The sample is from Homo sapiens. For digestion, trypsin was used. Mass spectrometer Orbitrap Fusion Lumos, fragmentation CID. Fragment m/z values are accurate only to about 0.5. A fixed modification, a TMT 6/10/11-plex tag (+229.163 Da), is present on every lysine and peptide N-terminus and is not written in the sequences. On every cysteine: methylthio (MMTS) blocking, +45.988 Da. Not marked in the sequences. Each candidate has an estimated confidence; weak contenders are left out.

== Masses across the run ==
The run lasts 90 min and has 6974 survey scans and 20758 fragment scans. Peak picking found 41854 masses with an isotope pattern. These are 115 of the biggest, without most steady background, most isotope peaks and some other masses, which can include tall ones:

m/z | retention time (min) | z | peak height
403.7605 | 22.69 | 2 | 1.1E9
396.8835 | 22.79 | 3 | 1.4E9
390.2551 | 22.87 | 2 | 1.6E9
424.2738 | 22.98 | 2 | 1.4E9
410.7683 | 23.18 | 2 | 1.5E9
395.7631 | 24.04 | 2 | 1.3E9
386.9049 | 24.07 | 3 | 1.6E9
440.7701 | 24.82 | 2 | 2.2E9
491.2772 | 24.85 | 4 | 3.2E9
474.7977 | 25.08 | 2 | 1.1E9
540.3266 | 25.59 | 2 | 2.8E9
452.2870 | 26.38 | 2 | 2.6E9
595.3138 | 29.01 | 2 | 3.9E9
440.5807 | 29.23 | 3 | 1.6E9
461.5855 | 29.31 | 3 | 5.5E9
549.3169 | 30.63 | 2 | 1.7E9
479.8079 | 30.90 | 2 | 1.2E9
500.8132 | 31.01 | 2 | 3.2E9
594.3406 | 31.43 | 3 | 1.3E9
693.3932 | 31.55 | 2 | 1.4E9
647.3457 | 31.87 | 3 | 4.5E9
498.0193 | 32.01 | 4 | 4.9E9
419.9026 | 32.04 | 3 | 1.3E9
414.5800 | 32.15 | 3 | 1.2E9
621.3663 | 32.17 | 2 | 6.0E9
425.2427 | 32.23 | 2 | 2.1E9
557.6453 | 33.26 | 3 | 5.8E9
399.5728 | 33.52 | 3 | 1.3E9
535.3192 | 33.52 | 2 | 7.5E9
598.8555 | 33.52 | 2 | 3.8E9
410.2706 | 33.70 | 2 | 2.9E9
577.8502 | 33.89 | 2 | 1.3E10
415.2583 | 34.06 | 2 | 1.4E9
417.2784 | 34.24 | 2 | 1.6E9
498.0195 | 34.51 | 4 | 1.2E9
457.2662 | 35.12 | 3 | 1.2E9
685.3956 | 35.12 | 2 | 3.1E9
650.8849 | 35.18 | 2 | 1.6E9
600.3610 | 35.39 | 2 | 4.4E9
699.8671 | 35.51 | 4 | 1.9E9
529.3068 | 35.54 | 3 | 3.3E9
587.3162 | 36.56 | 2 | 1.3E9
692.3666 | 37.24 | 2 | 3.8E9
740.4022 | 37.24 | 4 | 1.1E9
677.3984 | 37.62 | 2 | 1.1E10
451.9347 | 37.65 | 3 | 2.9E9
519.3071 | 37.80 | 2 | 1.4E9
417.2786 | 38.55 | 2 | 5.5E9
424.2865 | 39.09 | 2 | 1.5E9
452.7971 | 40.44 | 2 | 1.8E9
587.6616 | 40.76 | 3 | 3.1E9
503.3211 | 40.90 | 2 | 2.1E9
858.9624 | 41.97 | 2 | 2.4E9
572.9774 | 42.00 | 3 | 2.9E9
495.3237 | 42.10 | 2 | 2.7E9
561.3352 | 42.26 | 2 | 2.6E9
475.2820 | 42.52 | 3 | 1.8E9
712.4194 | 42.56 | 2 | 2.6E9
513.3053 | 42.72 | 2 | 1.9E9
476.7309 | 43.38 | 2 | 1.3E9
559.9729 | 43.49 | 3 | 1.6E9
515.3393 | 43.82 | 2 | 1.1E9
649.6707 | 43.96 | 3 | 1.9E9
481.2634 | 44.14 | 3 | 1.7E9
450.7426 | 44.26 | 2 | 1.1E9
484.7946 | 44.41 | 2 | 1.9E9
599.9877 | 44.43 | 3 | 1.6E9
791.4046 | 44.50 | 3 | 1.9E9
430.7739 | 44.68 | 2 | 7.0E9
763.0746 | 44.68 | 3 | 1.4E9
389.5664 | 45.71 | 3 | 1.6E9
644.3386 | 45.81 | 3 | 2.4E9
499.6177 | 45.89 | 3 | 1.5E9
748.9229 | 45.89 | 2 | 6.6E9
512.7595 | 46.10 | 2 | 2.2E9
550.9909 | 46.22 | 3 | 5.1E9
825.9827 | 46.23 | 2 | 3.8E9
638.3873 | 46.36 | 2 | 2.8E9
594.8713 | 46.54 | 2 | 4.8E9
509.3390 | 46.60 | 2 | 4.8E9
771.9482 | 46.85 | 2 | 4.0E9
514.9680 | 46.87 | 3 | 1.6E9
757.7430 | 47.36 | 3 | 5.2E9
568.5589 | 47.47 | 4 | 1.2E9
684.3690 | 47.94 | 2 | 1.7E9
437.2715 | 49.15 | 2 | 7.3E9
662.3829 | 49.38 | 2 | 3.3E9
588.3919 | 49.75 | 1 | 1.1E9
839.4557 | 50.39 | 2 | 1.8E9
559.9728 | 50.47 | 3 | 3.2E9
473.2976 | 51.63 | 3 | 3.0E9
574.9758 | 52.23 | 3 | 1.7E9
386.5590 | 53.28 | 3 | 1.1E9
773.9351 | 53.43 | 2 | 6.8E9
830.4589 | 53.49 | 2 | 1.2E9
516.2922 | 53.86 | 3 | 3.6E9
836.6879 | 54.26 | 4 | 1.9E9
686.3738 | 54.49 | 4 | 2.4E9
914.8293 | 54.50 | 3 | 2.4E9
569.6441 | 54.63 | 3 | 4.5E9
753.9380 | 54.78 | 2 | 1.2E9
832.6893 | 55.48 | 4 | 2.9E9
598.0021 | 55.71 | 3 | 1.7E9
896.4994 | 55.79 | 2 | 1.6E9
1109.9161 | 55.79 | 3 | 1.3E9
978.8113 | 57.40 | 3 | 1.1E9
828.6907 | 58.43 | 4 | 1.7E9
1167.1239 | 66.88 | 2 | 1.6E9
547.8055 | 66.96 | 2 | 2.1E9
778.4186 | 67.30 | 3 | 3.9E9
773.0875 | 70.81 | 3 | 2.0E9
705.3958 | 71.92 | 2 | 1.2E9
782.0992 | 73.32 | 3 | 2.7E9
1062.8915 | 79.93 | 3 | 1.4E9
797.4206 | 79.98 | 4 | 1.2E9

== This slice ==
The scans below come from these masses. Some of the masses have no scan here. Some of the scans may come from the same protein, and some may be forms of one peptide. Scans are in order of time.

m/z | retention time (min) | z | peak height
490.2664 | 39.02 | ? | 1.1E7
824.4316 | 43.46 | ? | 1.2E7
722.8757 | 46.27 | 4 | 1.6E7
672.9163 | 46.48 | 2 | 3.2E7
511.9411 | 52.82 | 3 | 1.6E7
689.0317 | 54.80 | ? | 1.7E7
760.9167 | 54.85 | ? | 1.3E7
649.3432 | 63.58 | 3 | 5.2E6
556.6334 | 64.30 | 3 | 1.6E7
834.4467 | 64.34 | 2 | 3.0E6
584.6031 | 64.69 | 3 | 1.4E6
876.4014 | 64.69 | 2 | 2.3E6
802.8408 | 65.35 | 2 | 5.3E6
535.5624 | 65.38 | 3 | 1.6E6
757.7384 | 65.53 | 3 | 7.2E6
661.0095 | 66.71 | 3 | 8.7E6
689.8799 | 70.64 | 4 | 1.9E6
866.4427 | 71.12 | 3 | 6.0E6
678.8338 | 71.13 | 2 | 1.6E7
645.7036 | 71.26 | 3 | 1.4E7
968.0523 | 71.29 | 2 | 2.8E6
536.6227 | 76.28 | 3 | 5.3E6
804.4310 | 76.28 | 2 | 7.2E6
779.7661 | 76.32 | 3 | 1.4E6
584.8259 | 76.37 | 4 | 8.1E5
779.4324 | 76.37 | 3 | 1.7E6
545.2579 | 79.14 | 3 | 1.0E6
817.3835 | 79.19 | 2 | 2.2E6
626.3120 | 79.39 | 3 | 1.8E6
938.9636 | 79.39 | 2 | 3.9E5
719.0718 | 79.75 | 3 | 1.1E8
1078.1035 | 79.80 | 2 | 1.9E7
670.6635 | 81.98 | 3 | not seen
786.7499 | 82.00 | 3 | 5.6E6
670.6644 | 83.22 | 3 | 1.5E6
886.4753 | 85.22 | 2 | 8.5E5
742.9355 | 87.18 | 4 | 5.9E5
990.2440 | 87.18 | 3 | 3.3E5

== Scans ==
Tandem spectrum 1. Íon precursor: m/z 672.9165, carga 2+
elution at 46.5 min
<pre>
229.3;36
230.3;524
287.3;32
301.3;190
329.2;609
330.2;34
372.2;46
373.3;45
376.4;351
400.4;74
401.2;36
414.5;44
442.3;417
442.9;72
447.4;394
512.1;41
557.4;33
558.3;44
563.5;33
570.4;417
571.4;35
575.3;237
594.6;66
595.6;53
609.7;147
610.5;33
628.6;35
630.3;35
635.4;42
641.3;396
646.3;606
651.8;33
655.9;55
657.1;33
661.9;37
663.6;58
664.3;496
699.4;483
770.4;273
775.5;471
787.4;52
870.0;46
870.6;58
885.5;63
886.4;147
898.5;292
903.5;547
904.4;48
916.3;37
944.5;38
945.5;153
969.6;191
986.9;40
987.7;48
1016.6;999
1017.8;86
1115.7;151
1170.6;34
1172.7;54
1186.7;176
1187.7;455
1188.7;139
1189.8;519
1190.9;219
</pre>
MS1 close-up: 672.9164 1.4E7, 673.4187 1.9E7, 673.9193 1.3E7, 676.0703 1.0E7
Rank 1: VIQEAQAK
ID confidence: 99%
Annotation: 301.3 [a1], 329.2 [b1], 376.4 [y1], 442.3 [b2], 447.4 [y2], 557.4 [y3-H2O], 558.3 [y3-NH3], 570.4 [b3], 571.4 [b3 iso1], 575.3 [y3], 646.3 [y4], 664.3 [p-H2O++], 699.4 [b4], 770.4 [b5], 775.5 [y5], 885.5 [y6-H2O], 886.4 [y6-NH3], 898.5 [b6], 903.5 [y6], 904.4 [y6 iso1], 969.6 [b7], 1016.6 [y7], 1017.8 [y7 iso1]

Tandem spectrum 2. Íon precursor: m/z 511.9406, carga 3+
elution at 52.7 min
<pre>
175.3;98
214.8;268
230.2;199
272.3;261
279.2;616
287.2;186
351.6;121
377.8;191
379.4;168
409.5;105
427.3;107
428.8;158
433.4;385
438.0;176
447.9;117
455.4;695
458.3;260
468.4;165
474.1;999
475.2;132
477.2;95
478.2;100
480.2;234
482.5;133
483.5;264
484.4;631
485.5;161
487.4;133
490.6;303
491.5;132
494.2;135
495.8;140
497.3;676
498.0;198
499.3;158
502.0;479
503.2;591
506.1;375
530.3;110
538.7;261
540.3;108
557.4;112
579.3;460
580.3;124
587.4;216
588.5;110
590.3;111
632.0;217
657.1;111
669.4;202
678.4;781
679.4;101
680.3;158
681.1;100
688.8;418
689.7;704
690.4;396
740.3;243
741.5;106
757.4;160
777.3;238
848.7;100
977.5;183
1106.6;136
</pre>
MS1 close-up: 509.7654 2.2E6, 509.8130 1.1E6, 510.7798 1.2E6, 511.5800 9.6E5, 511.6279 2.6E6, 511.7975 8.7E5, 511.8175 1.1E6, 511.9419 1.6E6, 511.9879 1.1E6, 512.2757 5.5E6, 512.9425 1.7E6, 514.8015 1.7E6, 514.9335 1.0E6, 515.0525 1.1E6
Rank 1: TCVVVAEERPR
ID confidence: 99%
Annotation: 214.8 [y3++], 272.3 [y2], 279.2 [y4++], 379.4 [y6++], 428.8 [y7++], 478.2 [y8++], 480.2 [b2], 506.1 [p-H2O+++], 540.3 [y4-NH3], 557.4 [y4], 579.3 [b3], 580.3 [b3 iso1], 632.0 [b9++], 669.4 [y5-NH3], 678.4 [b4], 679.4 [b4 iso1], 680.3 [b10++], 740.3 [y6-NH3], 757.4 [y6], 777.3 [b5], 977.5 [b7], 1106.6 [b8]

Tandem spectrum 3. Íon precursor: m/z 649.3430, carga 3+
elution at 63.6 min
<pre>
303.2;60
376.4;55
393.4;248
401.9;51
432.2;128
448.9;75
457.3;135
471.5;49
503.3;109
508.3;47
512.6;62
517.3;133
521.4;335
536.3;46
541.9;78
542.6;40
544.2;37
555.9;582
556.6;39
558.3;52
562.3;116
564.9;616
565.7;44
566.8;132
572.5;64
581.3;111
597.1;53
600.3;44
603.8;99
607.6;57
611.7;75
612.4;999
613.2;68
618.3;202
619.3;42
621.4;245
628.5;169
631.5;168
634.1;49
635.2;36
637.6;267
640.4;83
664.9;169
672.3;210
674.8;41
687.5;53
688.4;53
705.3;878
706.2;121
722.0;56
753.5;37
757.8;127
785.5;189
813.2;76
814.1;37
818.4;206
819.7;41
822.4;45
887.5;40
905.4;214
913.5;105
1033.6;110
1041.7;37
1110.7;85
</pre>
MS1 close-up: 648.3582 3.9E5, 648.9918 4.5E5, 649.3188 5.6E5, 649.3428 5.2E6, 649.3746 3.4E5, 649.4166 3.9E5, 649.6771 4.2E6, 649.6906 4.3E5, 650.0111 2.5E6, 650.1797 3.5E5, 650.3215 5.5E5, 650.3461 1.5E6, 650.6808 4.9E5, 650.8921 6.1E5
Rank 1: QISNLQQSISDAEQR
ID confidence: 99%
Annotation: 303.2 [y2], 393.4 [b5++], 432.2 [y3], 457.3 [b6++], 503.3 [y4], 517.3 [y9++], 521.4 [b7++], 555.9 [b8-H2O++], 558.3 [b3], 564.9 [b8++], 581.3 [y10++], 600.3 [y5-H2O], 612.4 [b9-H2O++], 618.3 [y5], 619.3 [y5 iso1], 621.4 [b9++], 637.6 [y11++], 664.9 [b10++], 672.3 [b4], 705.3 [y6], 706.2 [y6 iso1], 757.8 [b12++], 785.5 [b5], 818.4 [y7], 822.4 [b13++], 905.4 [y8], 913.5 [b6], 1033.6 [y9], 1041.7 [b7]

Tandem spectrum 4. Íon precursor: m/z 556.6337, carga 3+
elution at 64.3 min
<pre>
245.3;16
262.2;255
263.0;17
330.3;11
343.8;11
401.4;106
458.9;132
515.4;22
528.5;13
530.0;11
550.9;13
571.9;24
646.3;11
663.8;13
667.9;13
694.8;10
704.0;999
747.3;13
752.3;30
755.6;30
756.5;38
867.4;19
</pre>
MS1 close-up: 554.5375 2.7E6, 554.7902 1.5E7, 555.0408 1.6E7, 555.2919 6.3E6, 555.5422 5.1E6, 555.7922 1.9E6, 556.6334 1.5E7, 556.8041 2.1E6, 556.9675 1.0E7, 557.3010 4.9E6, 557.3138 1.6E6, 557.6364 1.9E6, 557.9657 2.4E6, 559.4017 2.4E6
Rank 1: KVDDIICDSR
ID confidence: 99%
Annotation: 262.2 [y2], 401.4 [b3++], 458.9 [b4++], 515.4 [b5++], 571.9 [b6++], 704.0 [b8++], 752.3 [y6], 867.4 [y7]

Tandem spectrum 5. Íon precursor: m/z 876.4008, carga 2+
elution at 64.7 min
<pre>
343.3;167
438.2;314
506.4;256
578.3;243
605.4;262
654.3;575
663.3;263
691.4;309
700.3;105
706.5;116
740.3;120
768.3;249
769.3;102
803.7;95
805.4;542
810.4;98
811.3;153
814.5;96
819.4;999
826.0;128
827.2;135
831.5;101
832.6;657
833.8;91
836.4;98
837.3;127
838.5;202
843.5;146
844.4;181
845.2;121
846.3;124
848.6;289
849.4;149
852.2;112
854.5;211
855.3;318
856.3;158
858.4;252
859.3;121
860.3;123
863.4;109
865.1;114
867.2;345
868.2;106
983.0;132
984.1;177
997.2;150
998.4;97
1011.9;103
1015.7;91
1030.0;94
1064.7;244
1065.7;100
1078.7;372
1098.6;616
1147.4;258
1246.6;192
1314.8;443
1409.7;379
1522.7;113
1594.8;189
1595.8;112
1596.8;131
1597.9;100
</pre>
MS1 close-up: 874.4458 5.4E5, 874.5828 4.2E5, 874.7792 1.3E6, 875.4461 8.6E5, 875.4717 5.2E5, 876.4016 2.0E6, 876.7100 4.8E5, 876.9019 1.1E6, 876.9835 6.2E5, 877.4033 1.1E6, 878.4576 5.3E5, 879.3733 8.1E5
Rank 1: LYVYNTDTDNCR
ID confidence: 99%
Annotation: 343.3 [b1], 438.2 [y3], 506.4 [b2], 605.4 [b3], 654.3 [y5], 867.2 [p-H2O++], 1098.6 [b7], 1147.4 [y9], 1246.6 [y10], 1314.8 [b9], 1409.7 [y11]

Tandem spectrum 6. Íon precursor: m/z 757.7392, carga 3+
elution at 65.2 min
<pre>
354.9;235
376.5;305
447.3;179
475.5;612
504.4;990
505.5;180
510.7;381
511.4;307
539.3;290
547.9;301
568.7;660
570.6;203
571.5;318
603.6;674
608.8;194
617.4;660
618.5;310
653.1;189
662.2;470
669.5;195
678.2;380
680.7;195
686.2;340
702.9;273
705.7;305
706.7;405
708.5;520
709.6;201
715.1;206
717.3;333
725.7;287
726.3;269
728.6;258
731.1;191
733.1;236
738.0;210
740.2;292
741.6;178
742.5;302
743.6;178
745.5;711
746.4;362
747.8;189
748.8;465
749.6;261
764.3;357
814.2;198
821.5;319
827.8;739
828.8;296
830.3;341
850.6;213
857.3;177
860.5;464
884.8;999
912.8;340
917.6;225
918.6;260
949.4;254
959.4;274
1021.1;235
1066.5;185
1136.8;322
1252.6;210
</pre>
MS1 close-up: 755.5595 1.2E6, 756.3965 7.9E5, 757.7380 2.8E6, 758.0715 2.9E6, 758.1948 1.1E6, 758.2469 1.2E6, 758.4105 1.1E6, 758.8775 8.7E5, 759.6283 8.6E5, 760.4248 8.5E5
Rank 1: EIVHIQAGQCGN(deam)QIGAK
ID confidence: 50%
Close rivals: EIVHLQAGQCGN(deam)QIGAK, probability 50%
Annotation, assuming the first: 354.9 [b4++], 376.5 [y1], 447.3 [y2], 475.5 [b6++], 504.4 [y3], 505.5 [y3 iso1], 539.3 [b8++], 571.5 [b3], 603.6 [b9++], 617.4 [y4], 618.5 [y4 iso1], 662.2 [y11++], 678.2 [b10++], 706.7 [b11++], 708.5 [b4], 709.6 [b4 iso1], 725.7 [y12++], 745.5 [y5], 746.4 [y5 iso1], 764.3 [b12++], 821.5 [b5], 827.8 [b13++], 860.5 [y6], 884.8 [b14++], 917.6 [y7], 949.4 [b6], 1066.5 [y8]

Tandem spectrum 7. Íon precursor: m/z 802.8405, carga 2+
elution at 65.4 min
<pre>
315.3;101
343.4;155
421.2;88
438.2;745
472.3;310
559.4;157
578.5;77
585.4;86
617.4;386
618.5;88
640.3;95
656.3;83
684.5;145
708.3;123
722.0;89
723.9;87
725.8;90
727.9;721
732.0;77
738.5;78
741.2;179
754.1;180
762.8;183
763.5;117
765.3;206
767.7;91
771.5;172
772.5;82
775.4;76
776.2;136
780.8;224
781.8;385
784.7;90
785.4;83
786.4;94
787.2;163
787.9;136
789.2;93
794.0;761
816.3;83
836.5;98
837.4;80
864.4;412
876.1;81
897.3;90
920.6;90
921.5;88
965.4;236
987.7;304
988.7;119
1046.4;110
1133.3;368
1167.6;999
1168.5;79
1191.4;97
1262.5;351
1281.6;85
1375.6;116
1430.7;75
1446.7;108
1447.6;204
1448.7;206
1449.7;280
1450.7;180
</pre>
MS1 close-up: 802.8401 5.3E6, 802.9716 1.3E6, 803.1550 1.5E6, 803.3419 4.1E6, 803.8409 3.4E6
Rank 1: LESCGVTSDNCR
ID confidence: 99%
Annotation: 315.3 [a1], 343.4 [b1], 438.2 [y3], 472.3 [b2], 559.4 [b3], 640.3 [y5], 708.3 [b4], 741.2 [y6], 765.3 [b5], 794.0 [p-H2O++], 864.4 [b6], 897.3 [y8], 965.4 [b7], 1046.4 [y9], 1133.3 [y10], 1167.6 [b9], 1168.5 [b9 iso1], 1262.5 [y11], 1281.6 [b10], 1430.7 [b11]

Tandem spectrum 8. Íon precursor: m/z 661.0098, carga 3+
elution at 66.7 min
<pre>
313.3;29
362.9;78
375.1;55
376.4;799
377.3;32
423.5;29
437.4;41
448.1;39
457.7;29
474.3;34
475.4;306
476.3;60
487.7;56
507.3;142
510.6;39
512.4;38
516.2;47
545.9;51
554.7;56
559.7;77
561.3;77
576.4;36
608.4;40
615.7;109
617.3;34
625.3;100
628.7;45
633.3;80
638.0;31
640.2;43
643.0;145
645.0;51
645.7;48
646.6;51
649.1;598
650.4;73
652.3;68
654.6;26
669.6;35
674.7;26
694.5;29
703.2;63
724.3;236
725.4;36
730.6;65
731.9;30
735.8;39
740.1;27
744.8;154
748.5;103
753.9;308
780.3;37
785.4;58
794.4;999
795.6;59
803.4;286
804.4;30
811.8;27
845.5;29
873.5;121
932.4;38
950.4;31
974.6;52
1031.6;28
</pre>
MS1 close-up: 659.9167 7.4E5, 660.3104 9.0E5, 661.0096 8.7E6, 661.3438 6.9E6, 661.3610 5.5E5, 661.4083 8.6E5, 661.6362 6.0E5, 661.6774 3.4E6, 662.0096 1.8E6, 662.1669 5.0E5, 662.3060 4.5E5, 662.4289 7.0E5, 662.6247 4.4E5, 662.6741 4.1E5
Rank 1: GPQLVCTGSDDGTVK
ID confidence: 99%
Annotation: 376.4 [y1], 377.3 [y1 iso1], 475.4 [y2], 476.3 [y2 iso1], 507.3 [b8-H2O++], 512.4 [b3], 576.4 [y3], 625.3 [b4], 633.3 [y4], 724.3 [b5], 725.4 [b5 iso1], 744.8 [b13-H2O++], 748.5 [y5], 753.9 [b13++], 794.4 [b14-H2O++], 803.4 [b14++], 873.5 [b6], 950.4 [y7], 974.6 [b7], 1031.6 [b8]

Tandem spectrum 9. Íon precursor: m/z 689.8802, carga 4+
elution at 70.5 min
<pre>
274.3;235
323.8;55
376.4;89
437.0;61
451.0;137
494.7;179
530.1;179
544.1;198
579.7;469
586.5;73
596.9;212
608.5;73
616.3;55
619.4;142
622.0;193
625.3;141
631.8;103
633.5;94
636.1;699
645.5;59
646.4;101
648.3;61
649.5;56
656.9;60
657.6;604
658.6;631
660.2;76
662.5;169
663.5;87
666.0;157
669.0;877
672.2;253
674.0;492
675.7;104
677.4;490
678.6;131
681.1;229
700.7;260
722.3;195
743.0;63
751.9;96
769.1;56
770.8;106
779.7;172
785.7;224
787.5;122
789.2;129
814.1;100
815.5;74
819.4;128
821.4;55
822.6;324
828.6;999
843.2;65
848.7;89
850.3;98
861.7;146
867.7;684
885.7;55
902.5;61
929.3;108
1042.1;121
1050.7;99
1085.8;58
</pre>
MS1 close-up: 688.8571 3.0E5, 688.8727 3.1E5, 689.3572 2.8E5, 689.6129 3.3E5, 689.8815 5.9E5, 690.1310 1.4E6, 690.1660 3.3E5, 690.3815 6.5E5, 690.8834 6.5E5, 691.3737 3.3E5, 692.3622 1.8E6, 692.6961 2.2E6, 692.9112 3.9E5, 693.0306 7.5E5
Rank 1: KSPESVALIWERDEPGTEVR
ID confidence: 99%
Annotation: 274.3 [y2], 451.0 [b4++], 494.7 [b5++], 530.1 [y9++], 544.1 [b6++], 579.7 [b7++], 619.4 [b12+++], 636.1 [b8++], 657.6 [b13+++ or b2-NH3], 658.6 [y6], 700.7 [b14+++], 785.7 [b10++ or b17+++], 787.5 [y7], 828.6 [b18+++], 850.3 [b11++], 861.7 [b19+++], 885.7 [y15++], 902.5 [y8], 929.3 [y16++], 1042.1 [y18++], 1085.8 [y19++]

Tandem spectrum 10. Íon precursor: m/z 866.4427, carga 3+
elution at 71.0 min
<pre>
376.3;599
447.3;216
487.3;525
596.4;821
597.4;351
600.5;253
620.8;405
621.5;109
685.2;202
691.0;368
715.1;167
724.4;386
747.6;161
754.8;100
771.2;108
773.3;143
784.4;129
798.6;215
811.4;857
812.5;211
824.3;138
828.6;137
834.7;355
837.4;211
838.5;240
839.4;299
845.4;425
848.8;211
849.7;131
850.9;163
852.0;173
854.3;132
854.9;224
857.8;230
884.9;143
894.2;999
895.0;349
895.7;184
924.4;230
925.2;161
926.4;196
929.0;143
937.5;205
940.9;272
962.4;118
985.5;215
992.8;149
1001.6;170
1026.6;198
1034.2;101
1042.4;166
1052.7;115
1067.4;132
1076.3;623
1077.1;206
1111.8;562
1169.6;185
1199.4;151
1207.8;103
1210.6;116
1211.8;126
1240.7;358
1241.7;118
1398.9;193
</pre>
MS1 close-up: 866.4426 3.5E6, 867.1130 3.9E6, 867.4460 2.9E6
Rank 1: ASVPTIQDQASAM(ox)QLSQCAK
ID confidence: 99%
Annotation: 376.3 [y1], 447.3 [y2], 487.3 [b3], 596.4 [y3], 597.4 [y3 iso1], 600.5 [y8++], 620.8 [b10++], 691.0 [b12-H2O++], 715.1 [y11++], 724.4 [y4], 773.3 [b13++], 798.6 [b6], 811.4 [y5], 812.5 [y5 iso1], 828.6 [b14-H2O++], 837.4 [b14++], 884.9 [b15-H2O++], 894.2 [b15++], 924.4 [y6], 925.2 [y6 iso1], 926.4 [b7], 937.5 [b16++], 1001.6 [b17++], 1052.7 [y7], 1076.3 [b18++], 1111.8 [b19++], 1169.6 [b9], 1240.7 [b10], 1241.7 [b10 iso1], 1398.9 [b12]

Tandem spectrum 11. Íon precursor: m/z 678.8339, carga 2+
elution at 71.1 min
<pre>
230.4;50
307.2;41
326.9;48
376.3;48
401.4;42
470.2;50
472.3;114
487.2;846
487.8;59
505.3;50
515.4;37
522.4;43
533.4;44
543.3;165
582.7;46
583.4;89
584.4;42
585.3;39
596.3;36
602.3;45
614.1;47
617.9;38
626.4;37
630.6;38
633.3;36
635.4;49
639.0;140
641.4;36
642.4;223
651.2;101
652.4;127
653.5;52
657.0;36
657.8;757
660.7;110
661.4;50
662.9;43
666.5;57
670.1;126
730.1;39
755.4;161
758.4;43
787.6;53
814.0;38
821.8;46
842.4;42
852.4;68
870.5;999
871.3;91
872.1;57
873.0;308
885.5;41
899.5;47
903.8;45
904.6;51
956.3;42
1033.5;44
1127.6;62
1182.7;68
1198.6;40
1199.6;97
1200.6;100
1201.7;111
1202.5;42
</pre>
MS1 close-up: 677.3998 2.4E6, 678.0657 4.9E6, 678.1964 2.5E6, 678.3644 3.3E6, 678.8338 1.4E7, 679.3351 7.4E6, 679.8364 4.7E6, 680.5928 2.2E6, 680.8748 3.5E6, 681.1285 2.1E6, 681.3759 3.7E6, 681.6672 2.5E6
Rank 1: GNAAVLDYCR
ID confidence: 99%
Annotation: 307.2 [y2-NH3], 401.4 [b2], 470.2 [y3-NH3], 472.3 [b3], 487.2 [y3], 515.4 [a4], 543.3 [b4], 602.3 [y4], 642.4 [b5], 670.1 [p-H2O++], 755.4 [b6], 852.4 [b7-H2O], 870.5 [b7], 871.3 [b7 iso1], 885.5 [y7], 1033.5 [b8], 1182.7 [b9]

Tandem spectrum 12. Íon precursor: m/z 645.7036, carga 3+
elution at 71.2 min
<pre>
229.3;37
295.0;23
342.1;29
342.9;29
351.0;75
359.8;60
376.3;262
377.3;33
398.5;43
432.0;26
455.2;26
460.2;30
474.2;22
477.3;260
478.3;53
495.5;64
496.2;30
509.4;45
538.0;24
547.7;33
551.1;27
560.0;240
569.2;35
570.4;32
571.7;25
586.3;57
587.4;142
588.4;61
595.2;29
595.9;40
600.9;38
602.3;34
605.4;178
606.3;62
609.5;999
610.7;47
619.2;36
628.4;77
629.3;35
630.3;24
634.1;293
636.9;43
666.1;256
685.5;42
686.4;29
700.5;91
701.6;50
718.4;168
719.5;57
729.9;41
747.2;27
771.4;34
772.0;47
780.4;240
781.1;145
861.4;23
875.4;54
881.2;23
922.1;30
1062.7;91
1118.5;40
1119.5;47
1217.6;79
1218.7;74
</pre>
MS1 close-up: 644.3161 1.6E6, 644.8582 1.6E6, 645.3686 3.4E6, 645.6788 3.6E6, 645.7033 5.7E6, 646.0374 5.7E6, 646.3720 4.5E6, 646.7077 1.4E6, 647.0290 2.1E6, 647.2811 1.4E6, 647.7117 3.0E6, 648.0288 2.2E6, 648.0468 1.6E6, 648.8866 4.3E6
Rank 1: FLEQQN(deam)QVLQTK
ID confidence: 90%
Close rivals: FLEQQNQ(deam)VLQTK, probability 5%
Annotation, assuming the first: 376.3 [y1], 460.2 [y2-NH3], 477.3 [y2], 478.3 [y2 iso1], 560.0 [b7++], 587.4 [y3-H2O], 605.4 [y3], 606.3 [y3 iso1], 609.5 [b8++], 666.1 [b9++], 700.5 [y4-H2O], 701.6 [y4-H2O iso1], 718.4 [y4], 719.5 [y4 iso1], 729.9 [b10++], 780.4 [b11++ or y11++], 875.4 [b5], 1118.5 [b7], 1217.6 [b8], 1218.7 [b8 iso1]

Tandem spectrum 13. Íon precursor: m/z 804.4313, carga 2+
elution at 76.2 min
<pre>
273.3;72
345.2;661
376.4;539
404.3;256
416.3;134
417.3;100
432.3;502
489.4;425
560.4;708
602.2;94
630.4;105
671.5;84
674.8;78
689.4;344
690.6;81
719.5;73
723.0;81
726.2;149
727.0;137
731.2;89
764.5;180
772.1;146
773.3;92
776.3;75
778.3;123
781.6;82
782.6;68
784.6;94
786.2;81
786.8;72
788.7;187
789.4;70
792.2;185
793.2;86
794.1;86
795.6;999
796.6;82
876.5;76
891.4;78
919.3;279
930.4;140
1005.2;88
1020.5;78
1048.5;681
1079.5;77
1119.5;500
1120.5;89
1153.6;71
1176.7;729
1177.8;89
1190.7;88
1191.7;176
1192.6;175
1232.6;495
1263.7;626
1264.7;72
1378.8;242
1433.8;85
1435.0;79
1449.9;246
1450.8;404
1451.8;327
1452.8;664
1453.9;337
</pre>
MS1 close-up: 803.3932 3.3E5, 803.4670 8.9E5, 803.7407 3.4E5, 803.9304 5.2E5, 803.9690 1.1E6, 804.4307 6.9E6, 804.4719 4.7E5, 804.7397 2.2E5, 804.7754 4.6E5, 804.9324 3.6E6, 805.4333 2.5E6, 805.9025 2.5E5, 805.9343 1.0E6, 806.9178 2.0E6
Rank 1: DSPCQLEALK
ID confidence: 99%
Annotation: 345.2 [b1], 376.4 [y1], 404.3 [a2], 432.3 [b2], 489.4 [y2], 560.4 [y3], 671.5 [y4-H2O], 689.4 [y4], 690.6 [y4 iso1], 784.6 [y5-H2O], 789.4 [b5-NH3], 795.6 [p-H2O++], 891.4 [a6], 919.3 [b6], 1020.5 [a7], 1048.5 [b7], 1079.5 [y7], 1119.5 [b8], 1120.5 [b8 iso1], 1176.7 [y8], 1177.8 [y8 iso1], 1232.6 [b9], 1263.7 [y9], 1264.7 [y9 iso1]

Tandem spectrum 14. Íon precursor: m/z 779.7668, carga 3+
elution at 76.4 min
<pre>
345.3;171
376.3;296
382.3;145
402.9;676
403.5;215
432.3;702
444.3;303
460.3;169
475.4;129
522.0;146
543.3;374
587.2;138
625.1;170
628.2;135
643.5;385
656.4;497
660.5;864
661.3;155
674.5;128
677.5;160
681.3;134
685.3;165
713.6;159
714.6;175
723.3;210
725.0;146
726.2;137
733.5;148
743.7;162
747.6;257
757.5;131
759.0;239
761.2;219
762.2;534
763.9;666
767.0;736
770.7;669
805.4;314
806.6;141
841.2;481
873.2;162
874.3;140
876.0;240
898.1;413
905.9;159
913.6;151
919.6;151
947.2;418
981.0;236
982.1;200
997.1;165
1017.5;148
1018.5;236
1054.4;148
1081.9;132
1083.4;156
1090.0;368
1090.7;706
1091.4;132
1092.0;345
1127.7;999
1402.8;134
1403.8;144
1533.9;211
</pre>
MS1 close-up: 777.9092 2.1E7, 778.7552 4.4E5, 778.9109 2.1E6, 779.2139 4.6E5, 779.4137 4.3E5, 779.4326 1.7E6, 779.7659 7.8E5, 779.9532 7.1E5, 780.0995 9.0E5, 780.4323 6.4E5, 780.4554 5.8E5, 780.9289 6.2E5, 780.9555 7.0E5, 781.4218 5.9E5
Rank 1: DVVICPDASLEDAKK as its M+1 isotope
ID confidence: 99%
Annotation: 345.3 [b1], 376.3 [y1], 402.9 [y3++], 444.3 [b2], 460.3 [y4++], 543.3 [b3], 625.1 [y7++], 656.4 [b4], 660.5 [y8++], 733.5 [y2], 757.5 [y10-H2O++], 805.4 [b5], 806.6 [b5 iso1], 841.2 [y11++], 919.6 [y4], 947.2 [y13++], 981.0 [b14++], 1017.5 [b7]

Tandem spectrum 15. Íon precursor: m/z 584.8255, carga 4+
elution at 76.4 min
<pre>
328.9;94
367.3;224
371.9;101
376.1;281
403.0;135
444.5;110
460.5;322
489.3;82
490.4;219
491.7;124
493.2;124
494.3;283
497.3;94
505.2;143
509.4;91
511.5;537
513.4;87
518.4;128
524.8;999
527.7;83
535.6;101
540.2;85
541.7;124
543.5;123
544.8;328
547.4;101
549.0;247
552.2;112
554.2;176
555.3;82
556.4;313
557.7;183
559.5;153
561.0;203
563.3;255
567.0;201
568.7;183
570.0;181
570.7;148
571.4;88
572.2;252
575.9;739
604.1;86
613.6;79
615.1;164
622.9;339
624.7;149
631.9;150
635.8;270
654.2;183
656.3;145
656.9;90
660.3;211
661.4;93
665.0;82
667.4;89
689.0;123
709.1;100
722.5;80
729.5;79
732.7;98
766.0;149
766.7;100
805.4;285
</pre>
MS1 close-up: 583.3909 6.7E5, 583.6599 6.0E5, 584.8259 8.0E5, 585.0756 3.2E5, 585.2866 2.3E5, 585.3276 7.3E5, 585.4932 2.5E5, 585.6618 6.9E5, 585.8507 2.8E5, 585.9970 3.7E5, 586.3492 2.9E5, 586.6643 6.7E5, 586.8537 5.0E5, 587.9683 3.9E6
Rank 1: DVVICPDASLEDAKK
ID confidence: 99%
Annotation: 460.5 [y4++], 509.4 [b7++], 511.5 [y10+++], 524.8 [y5++], 543.5 [b3], 544.8 [b8++], 766.7 [y10++ or b12++], 805.4 [b5]

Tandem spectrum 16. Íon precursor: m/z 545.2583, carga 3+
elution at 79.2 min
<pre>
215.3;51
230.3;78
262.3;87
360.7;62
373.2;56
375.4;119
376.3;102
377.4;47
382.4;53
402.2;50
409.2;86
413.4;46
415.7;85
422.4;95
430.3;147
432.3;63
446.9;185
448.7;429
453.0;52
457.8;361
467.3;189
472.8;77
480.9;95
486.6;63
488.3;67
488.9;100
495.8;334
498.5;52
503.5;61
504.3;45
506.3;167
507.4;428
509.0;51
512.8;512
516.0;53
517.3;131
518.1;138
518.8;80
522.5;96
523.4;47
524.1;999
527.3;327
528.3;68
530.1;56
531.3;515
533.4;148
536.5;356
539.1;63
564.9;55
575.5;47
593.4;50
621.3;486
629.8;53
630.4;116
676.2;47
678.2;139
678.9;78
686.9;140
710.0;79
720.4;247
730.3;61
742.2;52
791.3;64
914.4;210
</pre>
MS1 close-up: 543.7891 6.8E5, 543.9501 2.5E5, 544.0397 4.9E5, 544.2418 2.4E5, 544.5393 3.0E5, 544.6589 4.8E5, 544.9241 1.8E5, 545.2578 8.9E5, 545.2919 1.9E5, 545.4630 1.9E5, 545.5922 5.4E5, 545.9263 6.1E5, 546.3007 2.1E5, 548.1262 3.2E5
Rank 1: EYACTAVDMISR
ID confidence: 99%
Annotation: 262.3 [y2], 360.7 [y6++], 375.4 [y3], 422.4 [b5++], 446.9 [y8++], 448.7 [b6-H2O++], 457.8 [b6++], 488.3 [y4-H2O], 506.3 [y4], 507.4 [b7++], 522.5 [b2], 564.9 [b8++], 593.4 [b3], 621.3 [y5], 630.4 [b9++], 686.9 [b10++], 720.4 [y6], 730.3 [b11++], 742.2 [b4], 791.3 [y7], 914.4 [b6]

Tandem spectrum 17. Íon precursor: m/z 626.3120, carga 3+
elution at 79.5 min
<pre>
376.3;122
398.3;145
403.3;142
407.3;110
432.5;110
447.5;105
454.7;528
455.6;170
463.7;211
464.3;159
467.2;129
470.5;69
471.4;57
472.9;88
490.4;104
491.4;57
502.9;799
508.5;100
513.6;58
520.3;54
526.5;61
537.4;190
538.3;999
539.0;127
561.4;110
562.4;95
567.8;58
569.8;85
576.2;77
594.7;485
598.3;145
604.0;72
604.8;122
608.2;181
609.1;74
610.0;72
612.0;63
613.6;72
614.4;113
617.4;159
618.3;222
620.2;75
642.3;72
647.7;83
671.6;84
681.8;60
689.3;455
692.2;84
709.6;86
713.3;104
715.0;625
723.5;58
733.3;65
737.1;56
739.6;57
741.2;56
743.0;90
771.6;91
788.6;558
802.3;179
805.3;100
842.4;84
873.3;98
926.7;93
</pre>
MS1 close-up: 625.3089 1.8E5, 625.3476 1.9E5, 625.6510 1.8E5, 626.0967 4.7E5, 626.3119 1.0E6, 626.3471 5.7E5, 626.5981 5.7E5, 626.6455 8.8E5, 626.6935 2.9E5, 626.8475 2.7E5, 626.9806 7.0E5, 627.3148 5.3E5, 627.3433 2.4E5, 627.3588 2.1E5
Rank 1: QCANLQAAIADAEQR
ID confidence: 99%
Annotation: 472.9 [y9++], 502.9 [b7++], 538.3 [b8++], 594.7 [b9++], 618.3 [y5], 689.3 [y6], 692.2 [b4], 723.5 [b12++], 802.3 [y7], 805.3 [b5], 873.3 [y8]

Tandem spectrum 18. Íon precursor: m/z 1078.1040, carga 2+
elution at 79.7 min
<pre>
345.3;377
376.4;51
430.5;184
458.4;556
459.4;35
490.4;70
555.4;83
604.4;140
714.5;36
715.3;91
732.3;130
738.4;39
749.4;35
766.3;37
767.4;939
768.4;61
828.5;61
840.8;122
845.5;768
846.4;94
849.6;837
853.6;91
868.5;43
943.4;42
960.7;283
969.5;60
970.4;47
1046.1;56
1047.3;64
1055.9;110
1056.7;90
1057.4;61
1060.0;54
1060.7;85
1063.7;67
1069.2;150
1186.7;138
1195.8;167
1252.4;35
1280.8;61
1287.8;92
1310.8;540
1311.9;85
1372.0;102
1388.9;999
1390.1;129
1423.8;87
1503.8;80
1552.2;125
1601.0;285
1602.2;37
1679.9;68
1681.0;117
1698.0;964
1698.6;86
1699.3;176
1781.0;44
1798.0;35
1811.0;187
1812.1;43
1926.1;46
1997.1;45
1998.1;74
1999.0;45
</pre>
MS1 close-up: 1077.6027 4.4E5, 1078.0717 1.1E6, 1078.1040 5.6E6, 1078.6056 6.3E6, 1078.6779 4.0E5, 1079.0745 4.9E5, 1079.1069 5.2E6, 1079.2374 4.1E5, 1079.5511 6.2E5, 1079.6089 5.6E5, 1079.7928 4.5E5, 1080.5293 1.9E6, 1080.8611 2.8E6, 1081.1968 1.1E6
Rank 1: DLPPDTTLLDLQNNK
ID confidence: 99%
Annotation: 345.3 [b1], 376.4 [y1], 430.5 [a2], 458.4 [b2], 459.4 [b2 iso1], 490.4 [y2], 555.4 [b3], 604.4 [y3], 714.5 [y4-H2O], 732.3 [y4], 749.4 [b5-H2O], 767.4 [b5], 768.4 [b5 iso1], 828.5 [y5-NH3], 840.8 [y13-H2O++], 845.5 [y5], 846.4 [y5 iso1], 849.6 [y13++], 868.5 [b6], 960.7 [y6], 969.5 [b7], 970.4 [b7 iso1], 1069.2 [p-H2O++], 1186.7 [y8], 1195.8 [b9], 1287.8 [y9], 1310.8 [b10], 1311.9 [b10 iso1], 1388.9 [y10], 1423.8 [b11], 1503.8 [y11], 1601.0 [y12], 1602.2 [y12 iso1], 1679.9 [y13-H2O], 1681.0 [y13-NH3], 1698.0 [y13], 1811.0 [y14], 1812.1 [y14 iso1]

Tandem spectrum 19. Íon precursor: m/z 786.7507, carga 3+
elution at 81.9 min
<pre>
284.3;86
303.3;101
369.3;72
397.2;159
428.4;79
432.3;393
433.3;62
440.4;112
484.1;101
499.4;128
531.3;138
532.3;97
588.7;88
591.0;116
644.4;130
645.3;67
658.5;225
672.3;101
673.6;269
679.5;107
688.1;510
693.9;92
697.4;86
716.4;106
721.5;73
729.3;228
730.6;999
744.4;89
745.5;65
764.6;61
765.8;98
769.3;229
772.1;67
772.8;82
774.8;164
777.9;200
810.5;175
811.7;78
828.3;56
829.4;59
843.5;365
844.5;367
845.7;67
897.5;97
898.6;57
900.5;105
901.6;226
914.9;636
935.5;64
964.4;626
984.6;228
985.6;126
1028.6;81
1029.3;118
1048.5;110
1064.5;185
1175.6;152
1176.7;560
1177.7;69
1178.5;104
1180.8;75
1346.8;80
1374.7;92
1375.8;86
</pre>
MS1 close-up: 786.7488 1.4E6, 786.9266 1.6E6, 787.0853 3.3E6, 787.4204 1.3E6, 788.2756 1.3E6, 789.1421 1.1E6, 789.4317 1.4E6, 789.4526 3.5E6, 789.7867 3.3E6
Rank 1: VVAPTISSPVCQEQLVEAGR
ID confidence: 99%
Annotation: 303.3 [y3], 428.4 [b2], 432.3 [y4], 433.3 [y4 iso1], 499.4 [b3], 531.3 [y5], 591.0 [b10++], 644.4 [y6], 645.3 [y6 iso1], 679.5 [b5-H2O or y12-NH3++], 688.1 [y12++], 697.4 [b5], 729.3 [b12++], 765.8 [y14-H2O++], 774.8 [y14++], 810.5 [b6], 897.5 [b7], 898.6 [b7 iso1], 901.6 [y8], 914.9 [b15++], 964.4 [b16++], 984.6 [b8], 985.6 [b8 iso1], 1028.6 [b17++], 1064.5 [b18++], 1178.5 [y10], 1180.8 [b10], 1374.7 [y12], 1375.8 [y12 iso1]

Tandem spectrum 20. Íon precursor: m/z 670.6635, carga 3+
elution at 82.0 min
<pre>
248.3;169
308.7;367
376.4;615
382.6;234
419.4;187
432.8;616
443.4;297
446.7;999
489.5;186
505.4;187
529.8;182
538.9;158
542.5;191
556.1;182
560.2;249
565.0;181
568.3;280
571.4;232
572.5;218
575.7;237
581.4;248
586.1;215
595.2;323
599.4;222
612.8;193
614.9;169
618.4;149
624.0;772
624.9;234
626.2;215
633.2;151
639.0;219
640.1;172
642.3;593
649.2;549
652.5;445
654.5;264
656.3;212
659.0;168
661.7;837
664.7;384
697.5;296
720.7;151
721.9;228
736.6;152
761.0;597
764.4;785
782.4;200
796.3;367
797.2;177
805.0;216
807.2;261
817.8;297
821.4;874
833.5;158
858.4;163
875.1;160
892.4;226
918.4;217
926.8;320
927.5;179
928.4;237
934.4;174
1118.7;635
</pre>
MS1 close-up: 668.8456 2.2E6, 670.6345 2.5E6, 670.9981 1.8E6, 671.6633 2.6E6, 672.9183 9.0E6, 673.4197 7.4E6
Rank 1: DRDFEPSLGPVCPFR
ID confidence: 99%
Annotation: 308.7 [b3++], 382.6 [b4++ or y6++], 419.4 [y3], 446.7 [b5++], 529.8 [b7-H2O++], 538.9 [b7++], 560.2 [y10++], 568.3 [y4], 595.2 [b8++], 599.4 [b3-NH3], 624.0 [b9++], 649.2 [y5-H2O], 664.7 [p-H2O+++], 721.9 [b11++], 764.4 [y6], 796.3 [b12++], 821.4 [y7], 833.5 [y14++], 892.4 [b5], 918.4 [b14++], 934.4 [y8], 1118.7 [y10]

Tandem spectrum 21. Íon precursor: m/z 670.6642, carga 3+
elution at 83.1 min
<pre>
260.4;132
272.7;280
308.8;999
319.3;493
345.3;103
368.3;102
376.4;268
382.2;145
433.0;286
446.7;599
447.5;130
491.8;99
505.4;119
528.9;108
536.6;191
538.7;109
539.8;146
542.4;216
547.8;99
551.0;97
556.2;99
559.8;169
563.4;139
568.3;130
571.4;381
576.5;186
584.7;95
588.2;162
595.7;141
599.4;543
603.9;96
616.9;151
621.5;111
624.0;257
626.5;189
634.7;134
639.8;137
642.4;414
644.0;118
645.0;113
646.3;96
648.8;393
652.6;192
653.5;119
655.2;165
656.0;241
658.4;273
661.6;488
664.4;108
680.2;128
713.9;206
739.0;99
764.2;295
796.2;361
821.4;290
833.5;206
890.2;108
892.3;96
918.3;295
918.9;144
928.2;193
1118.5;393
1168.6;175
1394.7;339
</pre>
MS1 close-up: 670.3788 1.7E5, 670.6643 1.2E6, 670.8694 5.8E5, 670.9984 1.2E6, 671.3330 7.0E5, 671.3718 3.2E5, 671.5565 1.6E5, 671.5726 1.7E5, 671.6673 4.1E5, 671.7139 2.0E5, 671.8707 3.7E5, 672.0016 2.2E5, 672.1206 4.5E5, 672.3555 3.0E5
The same precursor as scan 20. Shared peaks include that scan's b12++, b14++, y4, y6, y7, y10, y10++ and y14++.
Rank 1: DRDFEPSLGPVCPFR
ID confidence: 99%
Annotation: 308.8 [b3++], 345.3 [b1], 382.2 [b4++], 446.7 [b5++], 538.7 [b7++], 556.2 [y14+++], 559.8 [y10++], 568.3 [y4], 588.2 [a3], 595.7 [b8++], 624.0 [b9++], 764.2 [y6], 796.2 [b12++], 821.4 [y7], 833.5 [y14++], 892.3 [b5], 918.3 [b14++], 1118.5 [y10], 1394.7 [y12]

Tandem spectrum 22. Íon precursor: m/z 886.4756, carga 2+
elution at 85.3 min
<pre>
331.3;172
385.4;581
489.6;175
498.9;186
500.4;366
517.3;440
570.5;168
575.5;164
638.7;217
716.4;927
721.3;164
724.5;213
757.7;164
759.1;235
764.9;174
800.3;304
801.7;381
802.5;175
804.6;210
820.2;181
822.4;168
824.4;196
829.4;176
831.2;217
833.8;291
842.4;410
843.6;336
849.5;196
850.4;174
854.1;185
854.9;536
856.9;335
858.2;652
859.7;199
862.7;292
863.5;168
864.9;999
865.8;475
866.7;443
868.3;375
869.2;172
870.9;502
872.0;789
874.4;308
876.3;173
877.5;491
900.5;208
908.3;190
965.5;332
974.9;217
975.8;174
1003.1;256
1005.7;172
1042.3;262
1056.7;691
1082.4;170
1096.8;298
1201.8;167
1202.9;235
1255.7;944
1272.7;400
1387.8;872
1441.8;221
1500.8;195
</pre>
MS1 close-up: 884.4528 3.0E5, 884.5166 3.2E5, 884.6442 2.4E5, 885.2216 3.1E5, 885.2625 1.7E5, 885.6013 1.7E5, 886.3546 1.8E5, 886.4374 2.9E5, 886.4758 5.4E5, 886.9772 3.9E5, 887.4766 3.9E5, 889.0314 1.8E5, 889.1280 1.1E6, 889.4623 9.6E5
Rank 1: TWPTIIDTDDLPR
ID confidence: 98%
Annotation: 331.3 [b1], 385.4 [y3], 500.4 [y4], 517.3 [b2], 716.4 [y6], 877.5 [p-H2O++], 1056.7 [b7], 1255.7 [y11], 1272.7 [b9], 1387.8 [b10], 1441.8 [y12], 1500.8 [b11]

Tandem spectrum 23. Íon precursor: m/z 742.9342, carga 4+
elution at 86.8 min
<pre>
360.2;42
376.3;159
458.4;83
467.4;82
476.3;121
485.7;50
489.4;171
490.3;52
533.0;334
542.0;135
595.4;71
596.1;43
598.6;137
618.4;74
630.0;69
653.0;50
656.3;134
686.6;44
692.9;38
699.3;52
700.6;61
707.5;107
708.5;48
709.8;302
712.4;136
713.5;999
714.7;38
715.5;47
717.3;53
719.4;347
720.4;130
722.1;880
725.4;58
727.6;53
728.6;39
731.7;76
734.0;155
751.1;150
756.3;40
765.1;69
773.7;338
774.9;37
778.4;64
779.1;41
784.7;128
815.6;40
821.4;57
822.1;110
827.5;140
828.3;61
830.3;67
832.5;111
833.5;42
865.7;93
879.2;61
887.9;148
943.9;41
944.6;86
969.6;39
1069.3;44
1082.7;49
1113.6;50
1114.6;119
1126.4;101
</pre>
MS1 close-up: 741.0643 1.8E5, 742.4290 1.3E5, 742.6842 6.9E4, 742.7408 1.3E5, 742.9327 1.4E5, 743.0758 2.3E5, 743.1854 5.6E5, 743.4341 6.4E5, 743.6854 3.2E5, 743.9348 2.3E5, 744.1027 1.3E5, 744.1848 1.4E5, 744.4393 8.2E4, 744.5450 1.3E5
Compared with scan 18, the neutral mass is about 813.51 Da heavier. The peaks in common include scan 18's b2, b7 and y1.
Rank 1: DLPPDTTLLDLQNNKITEIK
ID confidence: 99%
Annotation: 376.3 [y1], 458.4 [b2], 489.4 [y2], 490.3 [y2 iso1], 542.0 [b8++], 598.6 [b9++], 618.4 [y3], 656.3 [b10++], 709.8 [y8++], 712.4 [b11++], 719.4 [y4], 720.4 [y4 iso1], 773.7 [y9++], 832.5 [y5], 887.9 [y11++], 969.6 [b7], 1069.3 [b15++], 1082.7 [b8]

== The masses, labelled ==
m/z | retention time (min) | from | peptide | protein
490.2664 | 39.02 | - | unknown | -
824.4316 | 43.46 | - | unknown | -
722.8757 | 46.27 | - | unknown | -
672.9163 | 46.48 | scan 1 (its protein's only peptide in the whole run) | VIQEAQAK | TM6SF1 (rests on one peptide)
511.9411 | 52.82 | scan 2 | TCVVVAEERPR | DIP2B (or a close relative)
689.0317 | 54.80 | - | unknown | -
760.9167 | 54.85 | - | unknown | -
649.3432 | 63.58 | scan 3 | QISNLQQSISDAEQR | KRT1 (or a close relative), a contaminant
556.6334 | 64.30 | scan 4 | KVDDIICDSR | LAMB1
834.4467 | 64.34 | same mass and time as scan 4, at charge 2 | KVDDIICDSR | LAMB1
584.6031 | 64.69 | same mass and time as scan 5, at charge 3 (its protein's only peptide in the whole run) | LYVYNTDTDNCR | GORASP2 (rests on one peptide)
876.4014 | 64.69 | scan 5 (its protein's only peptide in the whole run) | LYVYNTDTDNCR | GORASP2 (rests on one peptide)
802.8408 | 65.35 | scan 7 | LESCGVTSDNCR | RNH1
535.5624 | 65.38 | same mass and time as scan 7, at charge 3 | LESCGVTSDNCR | RNH1
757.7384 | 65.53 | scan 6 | EIVHIQAGQCGN(deam)QIGAK (I or L uncertain) | TUBB2A (or a close relative)
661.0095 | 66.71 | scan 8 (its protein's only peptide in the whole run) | GPQLVCTGSDDGTVK | SNRNP40 (rests on one peptide)
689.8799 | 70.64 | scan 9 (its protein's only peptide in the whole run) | KSPESVALIWERDEPGTEVR | ACSS1 (rests on one peptide)
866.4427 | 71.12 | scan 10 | ASVPTIQDQASAM(ox)QLSQCAK | TLN1
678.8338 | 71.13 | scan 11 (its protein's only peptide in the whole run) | GNAAVLDYCR | EMC6 (rests on one peptide)
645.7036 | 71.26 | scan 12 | FLEQQN(deam)QVLQTK (site uncertain) | KRT1 (or a close relative), a contaminant
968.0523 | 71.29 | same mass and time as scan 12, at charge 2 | FLEQQN(deam)QVLQTK (site uncertain) | KRT1 (or a close relative), a contaminant
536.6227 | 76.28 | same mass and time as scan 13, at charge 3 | DSPCQLEALK | RNH1
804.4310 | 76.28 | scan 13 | DSPCQLEALK | RNH1
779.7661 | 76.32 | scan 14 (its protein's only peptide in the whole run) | DVVICPDASLEDAKK as its M+1 isotope | PARK7 (rests on one peptide)
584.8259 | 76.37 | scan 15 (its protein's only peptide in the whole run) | DVVICPDASLEDAKK | PARK7 (rests on one peptide)
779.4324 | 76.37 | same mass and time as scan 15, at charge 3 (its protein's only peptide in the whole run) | DVVICPDASLEDAKK | PARK7 (rests on one peptide)
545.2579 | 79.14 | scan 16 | EYACTAVDMISR | GPD2
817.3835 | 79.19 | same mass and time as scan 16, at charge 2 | EYACTAVDMISR | GPD2
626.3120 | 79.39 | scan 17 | QCANLQAAIADAEQR | KRT6A (or a close relative), a contaminant
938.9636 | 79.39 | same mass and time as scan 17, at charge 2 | QCANLQAAIADAEQR | KRT6A (or a close relative), a contaminant
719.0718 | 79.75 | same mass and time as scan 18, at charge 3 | DLPPDTTLLDLQNNK | DCN
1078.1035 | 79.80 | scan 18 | DLPPDTTLLDLQNNK | DCN
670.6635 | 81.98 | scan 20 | DRDFEPSLGPVCPFR | DCN
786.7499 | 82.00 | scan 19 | VVAPTISSPVCQEQLVEAGR | TLN1
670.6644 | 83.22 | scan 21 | DRDFEPSLGPVCPFR | DCN
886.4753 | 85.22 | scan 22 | TWPTIIDTDDLPR | DIP2B
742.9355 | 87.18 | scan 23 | DLPPDTTLLDLQNNKITEIK | DCN
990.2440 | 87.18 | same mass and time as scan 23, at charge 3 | DLPPDTTLLDLQNNKITEIK | DCN

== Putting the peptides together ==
- Scans 2 and 22: 2 peptides of Disco-interacting protein 2 homolog B (DIP2B, Q9P265). These scans cover residues 1126-1138 and 1281-1291 of its 1576 residues. 1 of the peptides could also come from a close relative.
- Scans 3 and 12: 2 peptides of Keratin, type II cytoskeletal 1 (KRT1, P04264), a common contaminant. These scans cover residues 200-211 and 418-432 of its 644 residues. 1 of the peptides could also come from a close relative.
- Scans 7 and 13: 2 peptides of Ribonuclease inhibitor (RNH1, P13489). These scans cover residues 196-217 of its 461 residues.
- Scans 10 and 19: 2 peptides of Talin-1 (TLN1, Q9Y490). These scans cover residues 722-741 and 1006-1025 of its 2541 residues.
- Scans 18, 20, 21 and 23: 3 peptides of Decorin (DCN, P07585). These scans cover residues 43-57 and 78-97 of its 359 residues.